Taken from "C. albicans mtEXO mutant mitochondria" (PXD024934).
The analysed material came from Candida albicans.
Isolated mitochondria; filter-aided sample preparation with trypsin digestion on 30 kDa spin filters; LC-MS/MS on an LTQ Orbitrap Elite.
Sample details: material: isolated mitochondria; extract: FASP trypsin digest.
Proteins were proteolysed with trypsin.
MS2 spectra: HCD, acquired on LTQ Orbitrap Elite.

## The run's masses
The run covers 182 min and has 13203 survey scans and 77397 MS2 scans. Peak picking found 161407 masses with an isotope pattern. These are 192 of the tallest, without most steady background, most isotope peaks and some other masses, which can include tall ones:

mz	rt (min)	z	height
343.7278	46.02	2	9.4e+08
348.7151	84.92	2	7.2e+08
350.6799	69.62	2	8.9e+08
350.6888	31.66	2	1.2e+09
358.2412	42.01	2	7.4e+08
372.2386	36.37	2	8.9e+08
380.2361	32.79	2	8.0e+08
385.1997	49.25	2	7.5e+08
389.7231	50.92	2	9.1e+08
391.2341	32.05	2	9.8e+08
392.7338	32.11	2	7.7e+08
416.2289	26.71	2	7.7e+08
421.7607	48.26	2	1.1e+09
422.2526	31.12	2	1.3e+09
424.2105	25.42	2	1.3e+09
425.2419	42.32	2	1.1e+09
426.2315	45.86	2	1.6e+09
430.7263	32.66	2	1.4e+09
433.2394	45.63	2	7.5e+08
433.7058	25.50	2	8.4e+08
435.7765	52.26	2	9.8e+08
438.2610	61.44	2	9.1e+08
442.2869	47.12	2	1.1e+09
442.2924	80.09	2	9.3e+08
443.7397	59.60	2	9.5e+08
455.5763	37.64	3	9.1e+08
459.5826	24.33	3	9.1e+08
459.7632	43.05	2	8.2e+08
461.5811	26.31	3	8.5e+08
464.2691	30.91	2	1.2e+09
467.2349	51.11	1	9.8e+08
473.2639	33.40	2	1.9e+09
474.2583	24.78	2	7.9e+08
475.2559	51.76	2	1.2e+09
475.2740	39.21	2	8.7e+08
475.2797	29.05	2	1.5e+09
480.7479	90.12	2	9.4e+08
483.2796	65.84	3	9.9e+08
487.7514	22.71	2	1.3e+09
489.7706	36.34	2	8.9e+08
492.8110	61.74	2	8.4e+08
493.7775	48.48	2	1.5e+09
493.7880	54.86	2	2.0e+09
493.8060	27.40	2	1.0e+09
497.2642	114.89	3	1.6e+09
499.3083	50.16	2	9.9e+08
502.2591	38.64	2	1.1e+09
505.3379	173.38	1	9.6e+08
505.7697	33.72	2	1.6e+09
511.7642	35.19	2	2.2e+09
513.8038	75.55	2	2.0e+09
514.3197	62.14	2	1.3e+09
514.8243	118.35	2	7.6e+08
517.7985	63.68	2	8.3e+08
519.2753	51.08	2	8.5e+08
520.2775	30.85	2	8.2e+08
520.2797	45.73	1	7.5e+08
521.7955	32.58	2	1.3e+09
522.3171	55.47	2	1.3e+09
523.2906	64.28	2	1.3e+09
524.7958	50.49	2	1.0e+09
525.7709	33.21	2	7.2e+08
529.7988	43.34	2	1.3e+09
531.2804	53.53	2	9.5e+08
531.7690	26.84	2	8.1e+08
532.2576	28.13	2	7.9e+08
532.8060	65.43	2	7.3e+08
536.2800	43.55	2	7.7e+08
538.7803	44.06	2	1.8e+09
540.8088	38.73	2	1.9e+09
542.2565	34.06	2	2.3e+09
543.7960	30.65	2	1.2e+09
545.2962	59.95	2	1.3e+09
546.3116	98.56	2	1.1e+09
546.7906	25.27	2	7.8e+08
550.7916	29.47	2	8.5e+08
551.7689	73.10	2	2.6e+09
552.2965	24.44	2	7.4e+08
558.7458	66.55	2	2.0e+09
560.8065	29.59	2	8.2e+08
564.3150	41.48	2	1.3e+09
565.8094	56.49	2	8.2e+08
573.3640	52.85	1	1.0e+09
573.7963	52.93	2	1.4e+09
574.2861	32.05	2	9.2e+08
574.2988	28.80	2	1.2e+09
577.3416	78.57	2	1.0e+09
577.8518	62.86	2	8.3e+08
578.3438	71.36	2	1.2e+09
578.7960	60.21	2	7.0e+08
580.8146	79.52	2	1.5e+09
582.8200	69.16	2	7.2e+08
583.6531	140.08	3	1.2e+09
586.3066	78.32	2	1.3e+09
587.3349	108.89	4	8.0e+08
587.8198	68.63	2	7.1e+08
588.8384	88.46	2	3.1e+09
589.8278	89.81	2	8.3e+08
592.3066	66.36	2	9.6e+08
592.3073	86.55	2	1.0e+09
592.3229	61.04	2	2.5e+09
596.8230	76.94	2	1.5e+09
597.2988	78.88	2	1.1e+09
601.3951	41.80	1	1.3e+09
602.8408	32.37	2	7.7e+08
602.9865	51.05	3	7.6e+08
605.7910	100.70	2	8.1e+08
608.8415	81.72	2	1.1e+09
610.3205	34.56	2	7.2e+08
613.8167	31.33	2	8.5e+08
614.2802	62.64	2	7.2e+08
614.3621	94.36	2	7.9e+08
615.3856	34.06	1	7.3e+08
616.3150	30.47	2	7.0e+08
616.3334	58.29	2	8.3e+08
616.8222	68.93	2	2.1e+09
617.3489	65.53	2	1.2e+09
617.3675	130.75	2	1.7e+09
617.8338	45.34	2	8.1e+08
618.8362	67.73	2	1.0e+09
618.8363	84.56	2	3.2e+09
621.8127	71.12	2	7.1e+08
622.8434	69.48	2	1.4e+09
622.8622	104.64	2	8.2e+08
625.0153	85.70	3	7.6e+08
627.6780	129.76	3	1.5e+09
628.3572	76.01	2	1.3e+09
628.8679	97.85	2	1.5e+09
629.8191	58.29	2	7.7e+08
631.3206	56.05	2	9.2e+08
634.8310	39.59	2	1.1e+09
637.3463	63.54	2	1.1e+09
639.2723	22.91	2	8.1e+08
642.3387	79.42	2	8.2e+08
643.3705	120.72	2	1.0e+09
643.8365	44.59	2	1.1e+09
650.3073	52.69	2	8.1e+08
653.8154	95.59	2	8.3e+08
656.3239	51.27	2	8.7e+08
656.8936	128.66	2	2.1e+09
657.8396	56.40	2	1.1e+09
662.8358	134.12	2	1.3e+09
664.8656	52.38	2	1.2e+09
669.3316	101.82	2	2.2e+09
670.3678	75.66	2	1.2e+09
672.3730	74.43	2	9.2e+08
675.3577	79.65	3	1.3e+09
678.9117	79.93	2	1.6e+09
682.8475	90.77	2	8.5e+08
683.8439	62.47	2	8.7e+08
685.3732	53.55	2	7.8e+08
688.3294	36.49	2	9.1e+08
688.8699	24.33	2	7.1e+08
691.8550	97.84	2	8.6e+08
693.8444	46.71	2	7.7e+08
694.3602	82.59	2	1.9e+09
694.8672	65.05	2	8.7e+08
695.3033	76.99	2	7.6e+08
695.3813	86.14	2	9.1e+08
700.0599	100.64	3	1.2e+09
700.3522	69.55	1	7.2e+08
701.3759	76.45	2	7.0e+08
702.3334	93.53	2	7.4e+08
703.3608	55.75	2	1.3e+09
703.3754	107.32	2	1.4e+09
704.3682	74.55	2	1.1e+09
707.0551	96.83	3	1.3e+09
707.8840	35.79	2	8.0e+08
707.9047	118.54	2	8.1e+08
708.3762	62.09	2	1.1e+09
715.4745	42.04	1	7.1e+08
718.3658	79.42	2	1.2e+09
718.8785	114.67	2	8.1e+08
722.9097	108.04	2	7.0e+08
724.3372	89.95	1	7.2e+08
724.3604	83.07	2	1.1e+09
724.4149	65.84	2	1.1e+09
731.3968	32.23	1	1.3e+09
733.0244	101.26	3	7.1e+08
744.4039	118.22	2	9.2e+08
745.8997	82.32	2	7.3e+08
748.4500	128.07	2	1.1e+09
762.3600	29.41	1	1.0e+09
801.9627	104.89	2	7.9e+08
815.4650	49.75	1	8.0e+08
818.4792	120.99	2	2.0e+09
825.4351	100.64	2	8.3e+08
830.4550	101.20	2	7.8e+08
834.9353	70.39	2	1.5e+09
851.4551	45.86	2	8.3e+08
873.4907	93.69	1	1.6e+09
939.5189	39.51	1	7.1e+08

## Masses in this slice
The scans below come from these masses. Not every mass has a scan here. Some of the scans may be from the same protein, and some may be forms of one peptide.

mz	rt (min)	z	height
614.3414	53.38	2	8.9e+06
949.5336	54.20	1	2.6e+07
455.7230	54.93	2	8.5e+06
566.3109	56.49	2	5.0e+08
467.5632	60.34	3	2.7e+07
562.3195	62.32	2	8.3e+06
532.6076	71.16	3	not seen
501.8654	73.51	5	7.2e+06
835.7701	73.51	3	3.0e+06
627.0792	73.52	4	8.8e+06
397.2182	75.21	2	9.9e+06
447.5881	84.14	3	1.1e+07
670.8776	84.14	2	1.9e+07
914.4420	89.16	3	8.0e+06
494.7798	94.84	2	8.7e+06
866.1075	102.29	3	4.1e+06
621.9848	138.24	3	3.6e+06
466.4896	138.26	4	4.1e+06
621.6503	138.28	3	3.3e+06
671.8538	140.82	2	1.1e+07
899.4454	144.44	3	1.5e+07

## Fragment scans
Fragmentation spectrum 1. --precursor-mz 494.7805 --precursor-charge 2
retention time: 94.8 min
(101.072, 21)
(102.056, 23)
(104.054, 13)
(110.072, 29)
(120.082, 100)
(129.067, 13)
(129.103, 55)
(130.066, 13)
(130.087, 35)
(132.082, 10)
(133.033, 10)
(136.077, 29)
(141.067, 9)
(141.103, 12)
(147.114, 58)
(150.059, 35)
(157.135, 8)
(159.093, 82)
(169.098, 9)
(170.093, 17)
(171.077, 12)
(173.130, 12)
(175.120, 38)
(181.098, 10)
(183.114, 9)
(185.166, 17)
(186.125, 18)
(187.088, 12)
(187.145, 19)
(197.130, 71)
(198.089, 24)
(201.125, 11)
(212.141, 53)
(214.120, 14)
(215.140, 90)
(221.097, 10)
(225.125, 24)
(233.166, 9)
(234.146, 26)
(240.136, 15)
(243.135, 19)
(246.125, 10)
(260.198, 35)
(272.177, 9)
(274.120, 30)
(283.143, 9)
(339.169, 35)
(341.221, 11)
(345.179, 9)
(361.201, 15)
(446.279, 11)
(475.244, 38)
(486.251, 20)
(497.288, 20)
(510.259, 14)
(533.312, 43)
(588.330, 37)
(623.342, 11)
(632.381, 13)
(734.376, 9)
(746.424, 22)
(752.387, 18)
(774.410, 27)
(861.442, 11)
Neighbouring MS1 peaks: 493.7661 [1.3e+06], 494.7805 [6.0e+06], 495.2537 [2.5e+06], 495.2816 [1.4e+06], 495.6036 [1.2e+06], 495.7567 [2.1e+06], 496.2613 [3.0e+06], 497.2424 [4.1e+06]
Proposed peptide: ELNVSWLK (99%)
From: choline-phosphate cytidylyltransferase (PCT1, Q59SI6)
Annotated peaks:
215.140  a2
159.093  immonium W
147.114  y1
129.103  y1-H2O
533.312  y4
130.087  y1-NH3
260.198  y2
339.169  b3-H2O
225.125  b2-H2O
102.056  a1
746.424  y6
243.135  b2
632.381  y5
446.279  y3
Likely also present: QSWLNWR (2+, m/z 495.25): y1 175.120, y2 361.201, y3 475.244, y4 588.330, y5 774.410, y6 861.442

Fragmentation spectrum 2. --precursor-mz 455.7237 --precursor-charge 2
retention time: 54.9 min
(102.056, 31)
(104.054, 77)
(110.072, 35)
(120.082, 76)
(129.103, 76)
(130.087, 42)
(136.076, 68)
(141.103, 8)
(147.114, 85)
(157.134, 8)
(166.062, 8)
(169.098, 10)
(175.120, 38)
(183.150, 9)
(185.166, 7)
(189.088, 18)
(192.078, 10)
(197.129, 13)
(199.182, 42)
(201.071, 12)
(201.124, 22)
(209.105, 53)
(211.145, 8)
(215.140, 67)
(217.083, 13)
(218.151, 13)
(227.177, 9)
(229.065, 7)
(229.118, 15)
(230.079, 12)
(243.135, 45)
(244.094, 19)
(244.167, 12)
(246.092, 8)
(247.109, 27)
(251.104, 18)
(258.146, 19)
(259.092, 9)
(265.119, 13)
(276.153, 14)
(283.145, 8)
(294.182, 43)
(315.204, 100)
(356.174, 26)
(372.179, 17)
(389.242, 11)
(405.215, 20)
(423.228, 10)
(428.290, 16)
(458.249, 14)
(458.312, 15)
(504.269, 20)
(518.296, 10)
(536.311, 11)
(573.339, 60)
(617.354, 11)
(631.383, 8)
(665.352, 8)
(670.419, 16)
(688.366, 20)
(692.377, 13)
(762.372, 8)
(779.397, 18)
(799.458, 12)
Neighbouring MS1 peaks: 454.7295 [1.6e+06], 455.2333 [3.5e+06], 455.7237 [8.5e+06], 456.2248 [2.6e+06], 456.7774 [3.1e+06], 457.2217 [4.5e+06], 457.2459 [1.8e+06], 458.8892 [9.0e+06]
Proposed peptide: MNELEFK (99%)
From: choline-phosphate cytidylyltransferase (PCT1, Q59SI6)
Annotated peaks:
147.114  y1
104.054  immonium M
120.082  immonium F
129.103  y1-H2O
294.182  y2
130.087  y1-NH3
102.056  immonium E
405.215  y3-H2O
779.397  y6
372.179  internal-ELE
536.311  y4
518.296  y4-H2O
423.228  y3
762.372  y6-NH3
246.092  b2
665.352  y5
229.065  b2-NH3

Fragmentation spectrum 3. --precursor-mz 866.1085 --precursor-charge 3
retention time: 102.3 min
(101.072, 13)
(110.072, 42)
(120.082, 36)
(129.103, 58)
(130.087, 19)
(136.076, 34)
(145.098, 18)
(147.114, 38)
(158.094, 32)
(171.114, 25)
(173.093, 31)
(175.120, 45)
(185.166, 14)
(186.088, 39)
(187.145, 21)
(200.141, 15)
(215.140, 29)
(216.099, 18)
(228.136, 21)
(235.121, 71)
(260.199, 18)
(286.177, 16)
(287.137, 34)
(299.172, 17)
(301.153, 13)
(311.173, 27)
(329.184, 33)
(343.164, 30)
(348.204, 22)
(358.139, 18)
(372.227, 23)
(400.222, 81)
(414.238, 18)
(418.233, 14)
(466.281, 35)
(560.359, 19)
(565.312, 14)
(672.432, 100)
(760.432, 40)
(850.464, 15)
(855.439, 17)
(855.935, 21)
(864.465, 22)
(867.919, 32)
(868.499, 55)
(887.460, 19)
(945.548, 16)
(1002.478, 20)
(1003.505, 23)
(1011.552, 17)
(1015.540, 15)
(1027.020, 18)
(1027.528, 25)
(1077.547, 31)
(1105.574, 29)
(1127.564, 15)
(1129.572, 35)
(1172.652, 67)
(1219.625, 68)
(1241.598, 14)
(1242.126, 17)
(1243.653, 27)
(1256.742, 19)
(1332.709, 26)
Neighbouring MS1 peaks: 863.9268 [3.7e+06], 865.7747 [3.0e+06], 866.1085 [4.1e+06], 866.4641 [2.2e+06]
Proposed peptide: LGGDVTTLEHELAEKDQEVEQVR isolated at M+1 (90%)
From: DNA replication licensing factor MCM4 (CDC54, A0A1D8PFE6)
Annotated peaks:
175.120  y1
110.072  immonium H
158.094  y1-NH3
1077.547  y18²⁺
343.164  b4
1027.528  y17²⁺ isotope
171.114  b2
855.935  y14²⁺ isotope
228.136  b3
1002.478  y8
887.460  y7
1027.020  y17²⁺
855.439  y14²⁺
200.141  a3
1241.598  y22²⁺
101.072  immonium Q

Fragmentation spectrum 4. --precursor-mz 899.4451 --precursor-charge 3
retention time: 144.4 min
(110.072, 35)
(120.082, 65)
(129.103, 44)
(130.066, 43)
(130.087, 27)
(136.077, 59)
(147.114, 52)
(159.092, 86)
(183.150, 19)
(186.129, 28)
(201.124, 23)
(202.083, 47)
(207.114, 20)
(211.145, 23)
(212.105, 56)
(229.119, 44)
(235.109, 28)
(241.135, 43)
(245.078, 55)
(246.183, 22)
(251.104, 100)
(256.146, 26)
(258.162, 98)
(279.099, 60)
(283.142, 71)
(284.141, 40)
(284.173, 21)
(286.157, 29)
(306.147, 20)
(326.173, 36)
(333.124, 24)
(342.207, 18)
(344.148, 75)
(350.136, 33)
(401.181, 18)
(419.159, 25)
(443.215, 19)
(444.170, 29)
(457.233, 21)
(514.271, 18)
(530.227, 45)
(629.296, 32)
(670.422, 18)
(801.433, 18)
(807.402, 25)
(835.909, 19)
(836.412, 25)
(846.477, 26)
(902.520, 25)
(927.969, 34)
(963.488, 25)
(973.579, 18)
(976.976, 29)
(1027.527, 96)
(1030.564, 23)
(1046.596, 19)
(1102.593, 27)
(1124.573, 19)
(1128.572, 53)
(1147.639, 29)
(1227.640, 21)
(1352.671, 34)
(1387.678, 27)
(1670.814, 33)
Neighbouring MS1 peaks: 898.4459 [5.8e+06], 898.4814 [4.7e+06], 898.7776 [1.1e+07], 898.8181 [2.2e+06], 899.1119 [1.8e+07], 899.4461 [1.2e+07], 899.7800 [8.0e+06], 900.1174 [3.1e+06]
Proposed peptide: WVDEVIPNAPWC(+57.02)VTPEFLQEHK isolated at M+2 (99%)
From: choline-phosphate cytidylyltransferase (PCT1, Q59SI6)
Annotated peaks:
258.162  a2
1027.527  y8
159.092  immonium W
344.148  internal-VDE
283.142  internal-PNA
120.082  immonium F
1128.572  y9
147.114  y1
530.227  b4
129.103  y1-H2O
110.072  immonium H
1670.814  y13
629.296  b5
286.157  b2
976.976  y16²⁺
444.170  internal-PWC(+57.02)
1387.678  y11
130.087  y1-NH3
836.412  y13²⁺ isotope
284.173  y2
1227.640  y10
457.233  y7-NH3²⁺
207.114  y3²⁺
835.909  y13²⁺
443.215  internal-VDEV
342.207  internal-EVI
801.433  y6
514.271  y8²⁺
401.181  b3

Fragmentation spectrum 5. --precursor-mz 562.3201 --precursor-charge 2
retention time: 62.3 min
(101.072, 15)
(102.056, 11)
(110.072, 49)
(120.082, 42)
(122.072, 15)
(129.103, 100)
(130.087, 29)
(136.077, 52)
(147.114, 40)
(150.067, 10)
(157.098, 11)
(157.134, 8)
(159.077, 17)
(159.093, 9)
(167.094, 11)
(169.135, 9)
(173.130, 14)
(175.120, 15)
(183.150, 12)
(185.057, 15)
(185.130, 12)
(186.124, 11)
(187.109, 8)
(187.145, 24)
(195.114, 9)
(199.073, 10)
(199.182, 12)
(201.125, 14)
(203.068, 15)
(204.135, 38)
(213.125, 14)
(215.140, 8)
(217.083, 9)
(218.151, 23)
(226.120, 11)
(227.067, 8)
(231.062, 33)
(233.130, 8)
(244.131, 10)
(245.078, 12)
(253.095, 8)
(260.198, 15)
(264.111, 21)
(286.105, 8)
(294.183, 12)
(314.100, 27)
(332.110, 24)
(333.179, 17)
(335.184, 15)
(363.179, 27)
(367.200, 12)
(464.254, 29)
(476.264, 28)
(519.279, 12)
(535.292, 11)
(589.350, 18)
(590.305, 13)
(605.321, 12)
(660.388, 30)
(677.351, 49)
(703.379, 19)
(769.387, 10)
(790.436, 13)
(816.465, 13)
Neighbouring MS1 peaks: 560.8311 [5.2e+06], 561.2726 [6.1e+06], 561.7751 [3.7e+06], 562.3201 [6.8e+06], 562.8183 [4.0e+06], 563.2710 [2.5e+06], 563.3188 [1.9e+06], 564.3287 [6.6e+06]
Proposed peptide: no peptide assigned

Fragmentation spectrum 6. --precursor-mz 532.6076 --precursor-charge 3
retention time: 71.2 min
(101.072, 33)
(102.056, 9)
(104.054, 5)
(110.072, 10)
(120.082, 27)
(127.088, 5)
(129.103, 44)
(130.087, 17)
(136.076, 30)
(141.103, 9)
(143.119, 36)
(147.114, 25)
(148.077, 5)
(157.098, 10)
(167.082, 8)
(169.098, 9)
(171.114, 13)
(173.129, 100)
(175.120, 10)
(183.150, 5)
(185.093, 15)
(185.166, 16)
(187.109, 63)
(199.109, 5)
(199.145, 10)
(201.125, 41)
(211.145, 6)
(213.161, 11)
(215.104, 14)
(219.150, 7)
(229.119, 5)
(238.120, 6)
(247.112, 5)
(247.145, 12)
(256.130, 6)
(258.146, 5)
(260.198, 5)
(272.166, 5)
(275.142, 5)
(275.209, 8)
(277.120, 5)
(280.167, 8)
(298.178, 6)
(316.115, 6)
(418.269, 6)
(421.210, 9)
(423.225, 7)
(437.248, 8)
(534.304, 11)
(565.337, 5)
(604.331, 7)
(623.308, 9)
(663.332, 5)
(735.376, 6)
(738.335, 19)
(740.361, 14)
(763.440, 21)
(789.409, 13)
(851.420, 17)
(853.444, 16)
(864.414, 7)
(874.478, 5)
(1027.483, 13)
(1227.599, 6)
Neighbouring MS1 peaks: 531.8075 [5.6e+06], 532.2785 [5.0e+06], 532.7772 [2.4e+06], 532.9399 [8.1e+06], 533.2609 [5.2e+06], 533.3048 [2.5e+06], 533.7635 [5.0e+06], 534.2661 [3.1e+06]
Proposed peptide: SLAPSIYEMDDVKK (99%)
From: DNA replication licensing factor MCM4 (CDC54, A0A1D8PFE6)
Annotated peaks:
173.129  a2
129.103  y1-H2O
201.125  b2
136.076  immonium Y
147.114  y1
130.087  y1-NH3
1027.483  y8
102.056  immonium E
275.209  y2
280.167  internal-PSI-H2O
864.414  y7
604.331  y5
735.376  y6
1227.599  y10
298.178  internal-PSI
238.120  internal-APS-H2O
256.130  internal-APS
104.054  immonium M
272.166  b3

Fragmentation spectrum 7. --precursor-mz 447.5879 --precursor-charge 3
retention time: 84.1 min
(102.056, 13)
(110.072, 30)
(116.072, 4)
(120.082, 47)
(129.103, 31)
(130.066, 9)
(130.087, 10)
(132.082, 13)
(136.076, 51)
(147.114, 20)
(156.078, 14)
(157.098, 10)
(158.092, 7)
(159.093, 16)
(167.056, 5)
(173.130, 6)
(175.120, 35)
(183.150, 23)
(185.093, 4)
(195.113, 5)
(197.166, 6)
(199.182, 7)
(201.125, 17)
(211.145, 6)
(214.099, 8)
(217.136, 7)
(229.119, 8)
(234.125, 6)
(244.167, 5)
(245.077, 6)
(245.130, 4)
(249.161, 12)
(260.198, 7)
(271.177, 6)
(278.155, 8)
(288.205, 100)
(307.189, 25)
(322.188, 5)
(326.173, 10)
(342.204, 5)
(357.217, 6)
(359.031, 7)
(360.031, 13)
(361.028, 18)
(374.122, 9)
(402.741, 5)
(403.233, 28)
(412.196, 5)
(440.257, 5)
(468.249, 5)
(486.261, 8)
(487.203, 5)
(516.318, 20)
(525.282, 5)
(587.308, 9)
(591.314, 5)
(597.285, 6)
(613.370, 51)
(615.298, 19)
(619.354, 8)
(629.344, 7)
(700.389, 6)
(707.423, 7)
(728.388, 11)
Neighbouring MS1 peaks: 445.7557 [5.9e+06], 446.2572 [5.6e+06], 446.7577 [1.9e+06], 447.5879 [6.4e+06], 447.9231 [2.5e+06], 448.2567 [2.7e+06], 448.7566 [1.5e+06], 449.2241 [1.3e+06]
Proposed peptide: KLDEELPIDLR (99%)
From: choline-phosphate cytidylyltransferase (PCT1, Q59SI6)
Annotated peaks:
288.205  y2
613.370  y5
175.120  y1
403.233  y3
307.189  y5²⁺
516.318  y4
615.298  b5
102.056  immonium E
728.388  b6
326.173  internal-PID
374.122  internal-DEE
587.308  a5
486.261  b4
158.092  y1-NH3
271.177  y2-NH3
357.217  b3
700.389  a6
468.249  b4-H2O
342.204  internal-IDL
487.203  internal-LDEE

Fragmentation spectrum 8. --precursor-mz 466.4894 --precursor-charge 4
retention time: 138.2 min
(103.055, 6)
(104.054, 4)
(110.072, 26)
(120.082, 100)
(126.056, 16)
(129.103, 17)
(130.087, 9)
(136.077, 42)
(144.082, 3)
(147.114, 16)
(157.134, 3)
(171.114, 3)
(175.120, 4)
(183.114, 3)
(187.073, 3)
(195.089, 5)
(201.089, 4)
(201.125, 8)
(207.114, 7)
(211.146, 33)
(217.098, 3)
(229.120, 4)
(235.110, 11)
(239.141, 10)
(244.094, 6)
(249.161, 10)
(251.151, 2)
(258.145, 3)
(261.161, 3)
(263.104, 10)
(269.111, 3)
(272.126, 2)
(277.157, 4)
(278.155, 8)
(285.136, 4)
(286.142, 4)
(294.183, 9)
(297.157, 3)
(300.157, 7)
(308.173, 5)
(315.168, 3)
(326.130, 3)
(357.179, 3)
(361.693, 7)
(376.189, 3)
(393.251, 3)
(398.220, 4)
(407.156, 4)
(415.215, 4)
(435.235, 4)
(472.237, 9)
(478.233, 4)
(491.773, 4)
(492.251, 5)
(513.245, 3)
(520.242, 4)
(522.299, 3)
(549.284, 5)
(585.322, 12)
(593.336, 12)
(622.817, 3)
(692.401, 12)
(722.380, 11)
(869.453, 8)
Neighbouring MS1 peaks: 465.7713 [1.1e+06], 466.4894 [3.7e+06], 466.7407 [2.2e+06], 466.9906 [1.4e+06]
Proposed peptide: IYADGVFDLFHLGHMK (99%)
From: choline-phosphate cytidylyltransferase (PCT1, Q59SI6)
Annotated peaks:
120.082  immonium F
136.077  immonium Y
110.072  immonium H
129.103  y1-H2O
147.114  y1
585.322  y5
722.380  y6
235.110  internal-YA
249.161  a2
263.104  internal-FD
472.237  y4
130.087  y1-NH3
278.155  y2
201.125  internal-DL-CO
869.453  y7
207.114  internal-YA-CO
361.693  y6²⁺
244.094  internal-ADG
308.173  internal-HLG
492.251  a5
195.089  internal-GH
549.284  y9²⁺
277.157  b2
435.235  y7²⁺
229.120  internal-DL
398.220  internal-LFH
104.054  immonium M
407.156  internal-YADG
285.136  internal-FH
491.773  y8²⁺
415.215  y3
520.242  b5
269.111  internal-HM
622.817  y10²⁺
376.189  internal-FDL
171.114  internal-LG
261.161  internal-LF
187.073  internal-AD
513.245  internal-DLFH
326.130  internal-GHM
251.151  internal-HL
272.126  internal-DGV

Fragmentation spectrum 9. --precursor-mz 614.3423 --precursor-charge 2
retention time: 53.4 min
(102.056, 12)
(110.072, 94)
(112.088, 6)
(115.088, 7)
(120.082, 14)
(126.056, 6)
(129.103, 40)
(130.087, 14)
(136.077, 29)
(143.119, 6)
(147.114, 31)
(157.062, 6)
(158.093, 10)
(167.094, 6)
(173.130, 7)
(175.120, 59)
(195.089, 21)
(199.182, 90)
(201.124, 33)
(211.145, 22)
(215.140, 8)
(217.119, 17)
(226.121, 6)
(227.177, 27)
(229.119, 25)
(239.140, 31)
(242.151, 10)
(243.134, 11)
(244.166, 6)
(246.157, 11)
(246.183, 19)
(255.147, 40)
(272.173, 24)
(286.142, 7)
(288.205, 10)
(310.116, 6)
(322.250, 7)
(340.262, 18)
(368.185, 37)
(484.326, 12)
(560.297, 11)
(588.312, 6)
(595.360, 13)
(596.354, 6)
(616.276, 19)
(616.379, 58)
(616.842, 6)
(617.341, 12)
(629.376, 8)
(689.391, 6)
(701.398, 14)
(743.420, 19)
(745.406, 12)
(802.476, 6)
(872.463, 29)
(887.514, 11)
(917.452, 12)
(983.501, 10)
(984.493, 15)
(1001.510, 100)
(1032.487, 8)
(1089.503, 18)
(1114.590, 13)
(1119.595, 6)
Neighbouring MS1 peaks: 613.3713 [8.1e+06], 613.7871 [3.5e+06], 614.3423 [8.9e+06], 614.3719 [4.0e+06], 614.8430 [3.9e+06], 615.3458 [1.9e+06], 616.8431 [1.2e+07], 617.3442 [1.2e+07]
Proposed peptide: IIEENNNLIR (99%)
From: DNA replication licensing factor MCM4 (CDC54, A0A1D8PFE6)
Annotated peaks:
1001.510  y8
199.182  a2
175.120  y1
872.463  y7
227.177  b2
743.420  y6
1114.590  y9
102.056  immonium E
983.501  y8-H2O
288.205  y2
158.093  y1-NH3
629.376  y5
112.088  immonium R-NH3

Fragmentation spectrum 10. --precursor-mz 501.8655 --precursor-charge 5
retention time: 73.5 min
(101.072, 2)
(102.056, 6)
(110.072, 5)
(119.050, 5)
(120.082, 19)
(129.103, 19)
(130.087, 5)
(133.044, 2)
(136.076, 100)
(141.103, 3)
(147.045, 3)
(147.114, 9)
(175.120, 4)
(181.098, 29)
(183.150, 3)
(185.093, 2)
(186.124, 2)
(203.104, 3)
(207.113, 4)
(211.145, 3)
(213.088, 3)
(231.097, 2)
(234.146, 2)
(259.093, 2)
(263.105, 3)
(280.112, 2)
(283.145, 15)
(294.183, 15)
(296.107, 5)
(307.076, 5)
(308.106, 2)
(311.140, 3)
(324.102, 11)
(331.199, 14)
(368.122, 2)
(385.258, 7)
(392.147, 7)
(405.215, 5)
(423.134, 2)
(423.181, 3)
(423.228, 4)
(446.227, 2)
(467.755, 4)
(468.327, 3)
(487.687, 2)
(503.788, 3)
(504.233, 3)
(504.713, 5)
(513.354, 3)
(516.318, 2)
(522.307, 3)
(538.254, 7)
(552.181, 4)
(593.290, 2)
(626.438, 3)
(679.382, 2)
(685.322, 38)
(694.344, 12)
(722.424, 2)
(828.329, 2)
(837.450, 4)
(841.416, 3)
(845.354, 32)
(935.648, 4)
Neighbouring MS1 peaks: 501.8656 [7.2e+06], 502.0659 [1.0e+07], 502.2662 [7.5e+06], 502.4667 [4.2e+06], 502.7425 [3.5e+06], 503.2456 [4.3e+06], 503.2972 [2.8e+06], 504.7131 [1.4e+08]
Proposed peptide: DDHSEQETEEEIKPIVIKPIR (90%)
From: choline-phosphate cytidylyltransferase (PCT1, Q59SI6)
Annotated peaks:
385.258  y3
102.056  immonium E
110.072  immonium H
175.120  y1
935.648  y8
468.327  y8²⁺
513.354  y4
626.438  y5
101.072  immonium Q
368.122  b3
Likely also present: YFTFDPSK (2+, m/z 502.74): y1 147.114, y2 234.146, b2 311.140, y3 331.199, y4 446.227, y6 694.344, y7 841.416

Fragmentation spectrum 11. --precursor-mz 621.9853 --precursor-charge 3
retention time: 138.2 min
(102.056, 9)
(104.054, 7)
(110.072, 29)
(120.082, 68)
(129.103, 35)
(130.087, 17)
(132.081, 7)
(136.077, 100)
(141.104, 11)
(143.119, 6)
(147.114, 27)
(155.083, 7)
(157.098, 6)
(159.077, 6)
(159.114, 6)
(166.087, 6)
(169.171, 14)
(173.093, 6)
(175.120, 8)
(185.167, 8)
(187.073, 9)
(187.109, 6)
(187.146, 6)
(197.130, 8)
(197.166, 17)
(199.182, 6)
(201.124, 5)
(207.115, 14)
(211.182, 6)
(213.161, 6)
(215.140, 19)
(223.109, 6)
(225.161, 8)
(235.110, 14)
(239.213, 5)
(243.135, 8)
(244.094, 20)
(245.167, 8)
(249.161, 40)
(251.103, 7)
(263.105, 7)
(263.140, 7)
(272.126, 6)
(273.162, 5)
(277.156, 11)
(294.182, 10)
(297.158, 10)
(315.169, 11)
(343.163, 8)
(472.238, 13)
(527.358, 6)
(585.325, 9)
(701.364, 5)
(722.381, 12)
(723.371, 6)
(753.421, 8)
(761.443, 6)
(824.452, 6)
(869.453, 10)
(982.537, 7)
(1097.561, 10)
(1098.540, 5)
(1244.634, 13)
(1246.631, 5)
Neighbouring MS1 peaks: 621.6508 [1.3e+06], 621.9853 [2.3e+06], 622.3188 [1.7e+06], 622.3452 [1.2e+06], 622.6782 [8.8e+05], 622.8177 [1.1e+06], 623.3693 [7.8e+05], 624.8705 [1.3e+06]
Proposed peptide: IYADGVFDLFHLGHMK isolated at M+1 (99%)
From: choline-phosphate cytidylyltransferase (PCT1, Q59SI6)
Annotated peaks:
136.077  immonium Y
120.082  immonium F
249.161  a2
129.103  y1-H2O
110.072  immonium H
147.114  y1
244.094  internal-ADG
130.087  y1-NH3
207.115  internal-YA-CO
235.110  internal-YA
1244.634  y10
472.238  y4
722.381  y6
277.156  b2
869.453  y7
1097.561  y9
187.073  internal-AD
585.325  y5
343.163  internal-ADGV
263.105  internal-FD
104.054  immonium M
982.537  y8
272.126  internal-DGV
159.077  internal-AD-CO
157.098  internal-GV

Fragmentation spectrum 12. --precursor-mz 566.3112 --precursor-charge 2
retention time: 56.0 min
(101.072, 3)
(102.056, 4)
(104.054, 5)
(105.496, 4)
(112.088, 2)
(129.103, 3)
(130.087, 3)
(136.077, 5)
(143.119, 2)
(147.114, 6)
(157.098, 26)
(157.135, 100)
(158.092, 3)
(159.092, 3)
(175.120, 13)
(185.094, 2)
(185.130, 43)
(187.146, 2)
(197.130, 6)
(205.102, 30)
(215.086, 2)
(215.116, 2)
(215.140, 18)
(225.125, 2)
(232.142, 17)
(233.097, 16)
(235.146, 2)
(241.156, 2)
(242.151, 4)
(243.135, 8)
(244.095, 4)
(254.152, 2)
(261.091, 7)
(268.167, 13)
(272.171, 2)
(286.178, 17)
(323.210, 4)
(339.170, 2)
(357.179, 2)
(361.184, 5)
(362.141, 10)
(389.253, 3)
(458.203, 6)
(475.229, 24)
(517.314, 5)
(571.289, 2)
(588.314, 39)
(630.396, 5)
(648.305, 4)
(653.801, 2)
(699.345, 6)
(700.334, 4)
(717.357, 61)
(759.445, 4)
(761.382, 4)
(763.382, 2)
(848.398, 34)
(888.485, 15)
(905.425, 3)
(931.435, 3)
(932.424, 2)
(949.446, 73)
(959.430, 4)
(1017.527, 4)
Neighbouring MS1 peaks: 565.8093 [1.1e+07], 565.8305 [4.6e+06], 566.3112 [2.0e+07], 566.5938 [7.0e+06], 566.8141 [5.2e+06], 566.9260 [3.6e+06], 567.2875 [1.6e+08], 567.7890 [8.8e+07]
Proposed peptide: LEEELQTIR isolated at M+1 (90%)
From: Ketol-acid reductoisomerase, mitochondrial (ILV5, A0A1D8PPG7)
Annotated peaks:
215.140  a2
888.485  y7
175.120  y1
243.135  b2
630.396  y5
517.314  y4
102.056  immonium E
759.445  y6
1017.527  y8
101.072  immonium Q
389.253  y3
158.092  y1-NH3
112.088  immonium R-NH3
225.125  b2-H2O
Likely also present: AITMEINEGR (2+, m/z 567.29): b2 185.130, y2 232.142, b3 286.178, y3 361.184, y4 475.229, y5 588.314, y6 717.357, y7 848.398, y8 949.446

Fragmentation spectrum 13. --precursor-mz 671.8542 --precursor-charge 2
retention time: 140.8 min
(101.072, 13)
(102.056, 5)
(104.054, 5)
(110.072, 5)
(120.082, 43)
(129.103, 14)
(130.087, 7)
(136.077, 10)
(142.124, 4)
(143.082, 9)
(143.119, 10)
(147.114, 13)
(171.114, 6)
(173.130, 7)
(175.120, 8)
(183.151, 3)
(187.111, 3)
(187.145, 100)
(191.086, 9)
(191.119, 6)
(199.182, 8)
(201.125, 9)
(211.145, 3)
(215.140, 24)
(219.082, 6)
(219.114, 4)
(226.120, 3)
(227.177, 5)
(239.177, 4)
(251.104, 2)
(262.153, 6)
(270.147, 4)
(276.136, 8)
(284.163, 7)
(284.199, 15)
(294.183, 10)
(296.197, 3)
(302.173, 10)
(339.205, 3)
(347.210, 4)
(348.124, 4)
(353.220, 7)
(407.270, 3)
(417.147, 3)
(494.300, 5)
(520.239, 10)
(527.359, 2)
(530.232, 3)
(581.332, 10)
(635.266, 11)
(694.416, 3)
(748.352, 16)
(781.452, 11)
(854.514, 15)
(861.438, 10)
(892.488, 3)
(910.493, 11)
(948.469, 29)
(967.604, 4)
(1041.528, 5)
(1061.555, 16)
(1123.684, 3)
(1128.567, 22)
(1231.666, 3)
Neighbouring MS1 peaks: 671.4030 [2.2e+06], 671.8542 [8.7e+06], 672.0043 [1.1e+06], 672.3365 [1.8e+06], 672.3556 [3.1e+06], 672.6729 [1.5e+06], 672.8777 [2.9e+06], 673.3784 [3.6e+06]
Proposed peptide: TLSMESISSLFK (99%)
From: choline-phosphate cytidylyltransferase (PCT1, Q59SI6)
Annotated peaks:
187.145  a2
120.082  immonium F
215.140  b2
1128.567  y10
129.103  y1-H2O
147.114  y1
910.493  y8
781.452  y7
294.183  y2
302.173  b3
581.332  y5
201.125  internal-LS
191.086  internal-SM-CO
284.163  b3-H2O
173.130  internal-LS-CO
130.087  y1-NH3
219.082  internal-SM
494.300  y4
1041.528  y9
102.056  immonium E
104.054  immonium M
348.124  internal-SME
694.416  y6
892.488  y8-H2O
407.270  y3
Likely also present: AFGVLPQLILDR (2+, m/z 671.40): y1 175.120, b2 219.114, b3 276.136, y7 854.514, y8 967.604, y10 1123.684

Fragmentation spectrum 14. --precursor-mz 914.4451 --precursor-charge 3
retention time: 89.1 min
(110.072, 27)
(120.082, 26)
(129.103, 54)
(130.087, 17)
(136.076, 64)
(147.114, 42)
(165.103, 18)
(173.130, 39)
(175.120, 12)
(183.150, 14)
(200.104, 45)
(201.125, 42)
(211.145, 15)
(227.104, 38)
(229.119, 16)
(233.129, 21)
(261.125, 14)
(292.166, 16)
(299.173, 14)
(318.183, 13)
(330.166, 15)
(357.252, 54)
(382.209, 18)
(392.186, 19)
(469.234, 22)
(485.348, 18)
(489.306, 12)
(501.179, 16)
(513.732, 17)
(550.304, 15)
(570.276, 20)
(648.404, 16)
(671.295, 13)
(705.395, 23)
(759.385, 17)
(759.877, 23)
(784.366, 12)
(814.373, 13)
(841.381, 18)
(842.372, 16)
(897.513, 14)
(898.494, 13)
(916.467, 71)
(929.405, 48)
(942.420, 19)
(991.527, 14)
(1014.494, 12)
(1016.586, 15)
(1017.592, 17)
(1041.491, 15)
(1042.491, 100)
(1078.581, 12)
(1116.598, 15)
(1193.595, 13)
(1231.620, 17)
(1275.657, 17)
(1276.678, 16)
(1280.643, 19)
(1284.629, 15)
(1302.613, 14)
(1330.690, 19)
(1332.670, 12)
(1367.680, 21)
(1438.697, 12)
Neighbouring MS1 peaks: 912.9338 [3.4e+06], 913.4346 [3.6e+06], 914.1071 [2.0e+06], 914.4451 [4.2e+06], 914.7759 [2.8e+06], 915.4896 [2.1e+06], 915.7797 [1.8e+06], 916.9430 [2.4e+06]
Proposed peptide: IDYVAHDDLPYASSDSDDIYKPIK isolated at M+1 (99%)
From: choline-phosphate cytidylyltransferase (PCT1, Q59SI6)
Annotated peaks:
1042.491  b9
136.076  immonium Y
357.252  y3
129.103  y1-H2O
929.405  b8
201.125  a2
147.114  y1
110.072  immonium H
1367.680  y12
233.129  internal-PY-CO
570.276  b10²⁺
1280.643  y11
392.186  b3
485.348  y4
130.087  y1-NH3
229.119  b2
292.166  internal-YK
648.404  y5
211.145  internal-LP
1302.613  b11
183.150  internal-LP-CO
261.125  internal-PY
814.373  b7
1193.595  y10
1078.581  y9
1438.697  y13
1014.494  a9

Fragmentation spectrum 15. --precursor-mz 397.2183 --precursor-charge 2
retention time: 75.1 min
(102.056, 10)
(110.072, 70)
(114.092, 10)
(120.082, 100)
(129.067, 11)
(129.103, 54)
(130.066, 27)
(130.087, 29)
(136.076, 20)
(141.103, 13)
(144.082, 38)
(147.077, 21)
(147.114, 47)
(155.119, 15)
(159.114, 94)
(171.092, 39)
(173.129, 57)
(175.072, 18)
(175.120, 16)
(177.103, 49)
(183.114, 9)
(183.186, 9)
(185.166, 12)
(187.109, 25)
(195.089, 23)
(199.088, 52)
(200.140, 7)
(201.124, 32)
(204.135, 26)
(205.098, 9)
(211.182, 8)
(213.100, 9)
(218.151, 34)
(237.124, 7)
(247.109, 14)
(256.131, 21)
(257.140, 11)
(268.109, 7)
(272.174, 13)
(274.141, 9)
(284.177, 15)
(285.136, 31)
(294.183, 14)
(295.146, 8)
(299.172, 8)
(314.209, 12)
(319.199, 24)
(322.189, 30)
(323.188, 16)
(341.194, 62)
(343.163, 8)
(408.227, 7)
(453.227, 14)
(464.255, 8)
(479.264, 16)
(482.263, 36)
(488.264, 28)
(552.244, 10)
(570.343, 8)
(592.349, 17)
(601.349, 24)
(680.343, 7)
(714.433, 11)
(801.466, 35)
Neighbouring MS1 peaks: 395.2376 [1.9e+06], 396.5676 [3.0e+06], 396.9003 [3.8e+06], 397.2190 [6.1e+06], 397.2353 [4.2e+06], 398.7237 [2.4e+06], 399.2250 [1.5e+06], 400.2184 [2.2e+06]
Proposed peptide: ISGQNFK (80%) / other (20%)
From: Non-structural maintenance of chromosomes element 1 homolog (CAALFM_C504790CA, A0A1D8PP17), if the peptide is right
Annotated peaks:
120.082  immonium F
173.129  a2
129.103  y1-H2O
147.114  y1
201.124  b2
130.087  y1-NH3
294.183  y2
183.114  b2-H2O
680.343  y6
408.227  y3

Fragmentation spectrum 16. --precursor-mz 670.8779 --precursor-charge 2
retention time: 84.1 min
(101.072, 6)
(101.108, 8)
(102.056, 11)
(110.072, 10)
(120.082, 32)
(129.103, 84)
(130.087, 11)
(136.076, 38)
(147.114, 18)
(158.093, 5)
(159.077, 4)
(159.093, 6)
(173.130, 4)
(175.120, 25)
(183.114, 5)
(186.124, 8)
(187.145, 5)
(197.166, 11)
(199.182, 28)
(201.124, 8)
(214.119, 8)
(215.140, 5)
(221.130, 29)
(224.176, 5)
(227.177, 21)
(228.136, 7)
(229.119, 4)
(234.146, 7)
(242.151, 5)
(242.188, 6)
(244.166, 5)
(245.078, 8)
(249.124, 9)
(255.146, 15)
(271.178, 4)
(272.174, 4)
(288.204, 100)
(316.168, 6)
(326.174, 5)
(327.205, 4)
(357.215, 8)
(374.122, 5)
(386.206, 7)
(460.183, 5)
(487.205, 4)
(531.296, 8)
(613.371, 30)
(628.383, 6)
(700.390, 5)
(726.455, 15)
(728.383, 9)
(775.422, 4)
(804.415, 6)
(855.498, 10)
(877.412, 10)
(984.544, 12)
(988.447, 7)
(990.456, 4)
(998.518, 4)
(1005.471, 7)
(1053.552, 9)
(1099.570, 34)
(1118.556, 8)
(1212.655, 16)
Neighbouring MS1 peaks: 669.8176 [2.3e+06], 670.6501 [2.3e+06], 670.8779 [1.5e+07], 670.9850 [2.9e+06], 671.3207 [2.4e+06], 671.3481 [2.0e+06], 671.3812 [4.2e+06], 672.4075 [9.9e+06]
Same neutral mass as scan 7, in a different charge state and at about the same time. Shared peaks include scan 7's b3, b6, y1, y2 and y5.
Proposed peptide: KLDEELPIDLR (99%)
From: choline-phosphate cytidylyltransferase (PCT1, Q59SI6)
Annotated peaks:
288.204  y2
1099.570  y9
613.371  y5
175.120  y1
1212.655  y10
726.455  y6
984.544  y8
102.056  immonium E
855.498  y7
728.383  b6
1053.552  b9
357.215  b3
101.108  a1
386.206  y3-NH3
242.188  b2
326.174  internal-PID
700.390  a6
224.176  b2-H2O
158.093  y1-NH3
374.122  internal-DEE
271.178  y2-NH3
487.205  internal-LDEE

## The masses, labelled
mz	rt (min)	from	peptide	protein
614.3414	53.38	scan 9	IIEENNNLIR	CDC54
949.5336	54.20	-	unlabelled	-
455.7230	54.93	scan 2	MNELEFK	PCT1
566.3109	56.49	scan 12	LEEELQTIR isolated at M+1	ILV5
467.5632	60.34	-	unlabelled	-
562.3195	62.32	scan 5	unlabelled	-
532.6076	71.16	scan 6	SLAPSIYEMDDVKK	CDC54
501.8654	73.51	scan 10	DDHSEQETEEEIKPIVIKPIR	PCT1
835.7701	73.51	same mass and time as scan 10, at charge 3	DDHSEQETEEEIKPIVIKPIR	PCT1
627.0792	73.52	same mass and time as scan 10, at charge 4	DDHSEQETEEEIKPIVIKPIR	PCT1
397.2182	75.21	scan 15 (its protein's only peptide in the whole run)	ISGQNFK (uncertain)	Non-structural maintenance of chromosomes element 1 homolog (A0A1D8PP17), if the peptide is right (rests on one peptide)
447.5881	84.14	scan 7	KLDEELPIDLR	PCT1
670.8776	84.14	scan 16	KLDEELPIDLR	PCT1
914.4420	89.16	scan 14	IDYVAHDDLPYASSDSDDIYKPIK isolated at M+1	PCT1
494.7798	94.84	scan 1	ELNVSWLK	PCT1
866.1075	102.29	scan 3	LGGDVTTLEHELAEKDQEVEQVR isolated at M+1	CDC54
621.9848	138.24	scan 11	IYADGVFDLFHLGHMK isolated at M+1	PCT1
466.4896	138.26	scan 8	IYADGVFDLFHLGHMK	PCT1
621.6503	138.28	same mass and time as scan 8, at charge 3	IYADGVFDLFHLGHMK	PCT1
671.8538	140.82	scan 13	TLSMESISSLFK	PCT1
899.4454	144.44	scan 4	WVDEVIPNAPWC(+57.02)VTPEFLQEHK isolated at M+2	PCT1

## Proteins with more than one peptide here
- Scans 1, 2, 4, 7, 8, 10, 11, 13, 14 and 16: 8 peptides of choline-phosphate cytidylyltransferase (PCT1, Q59SI6). These scans cover residues 23-34, 93-103, 123-138, 185-230, 273-287 and 388-408 of its 457 residues.
- Scans 3, 6 and 9: 3 peptides of DNA replication licensing factor MCM4 (CDC54, A0A1D8PFE6). These scans cover residues 457-479, 505-518 and 852-861 of its 912 residues.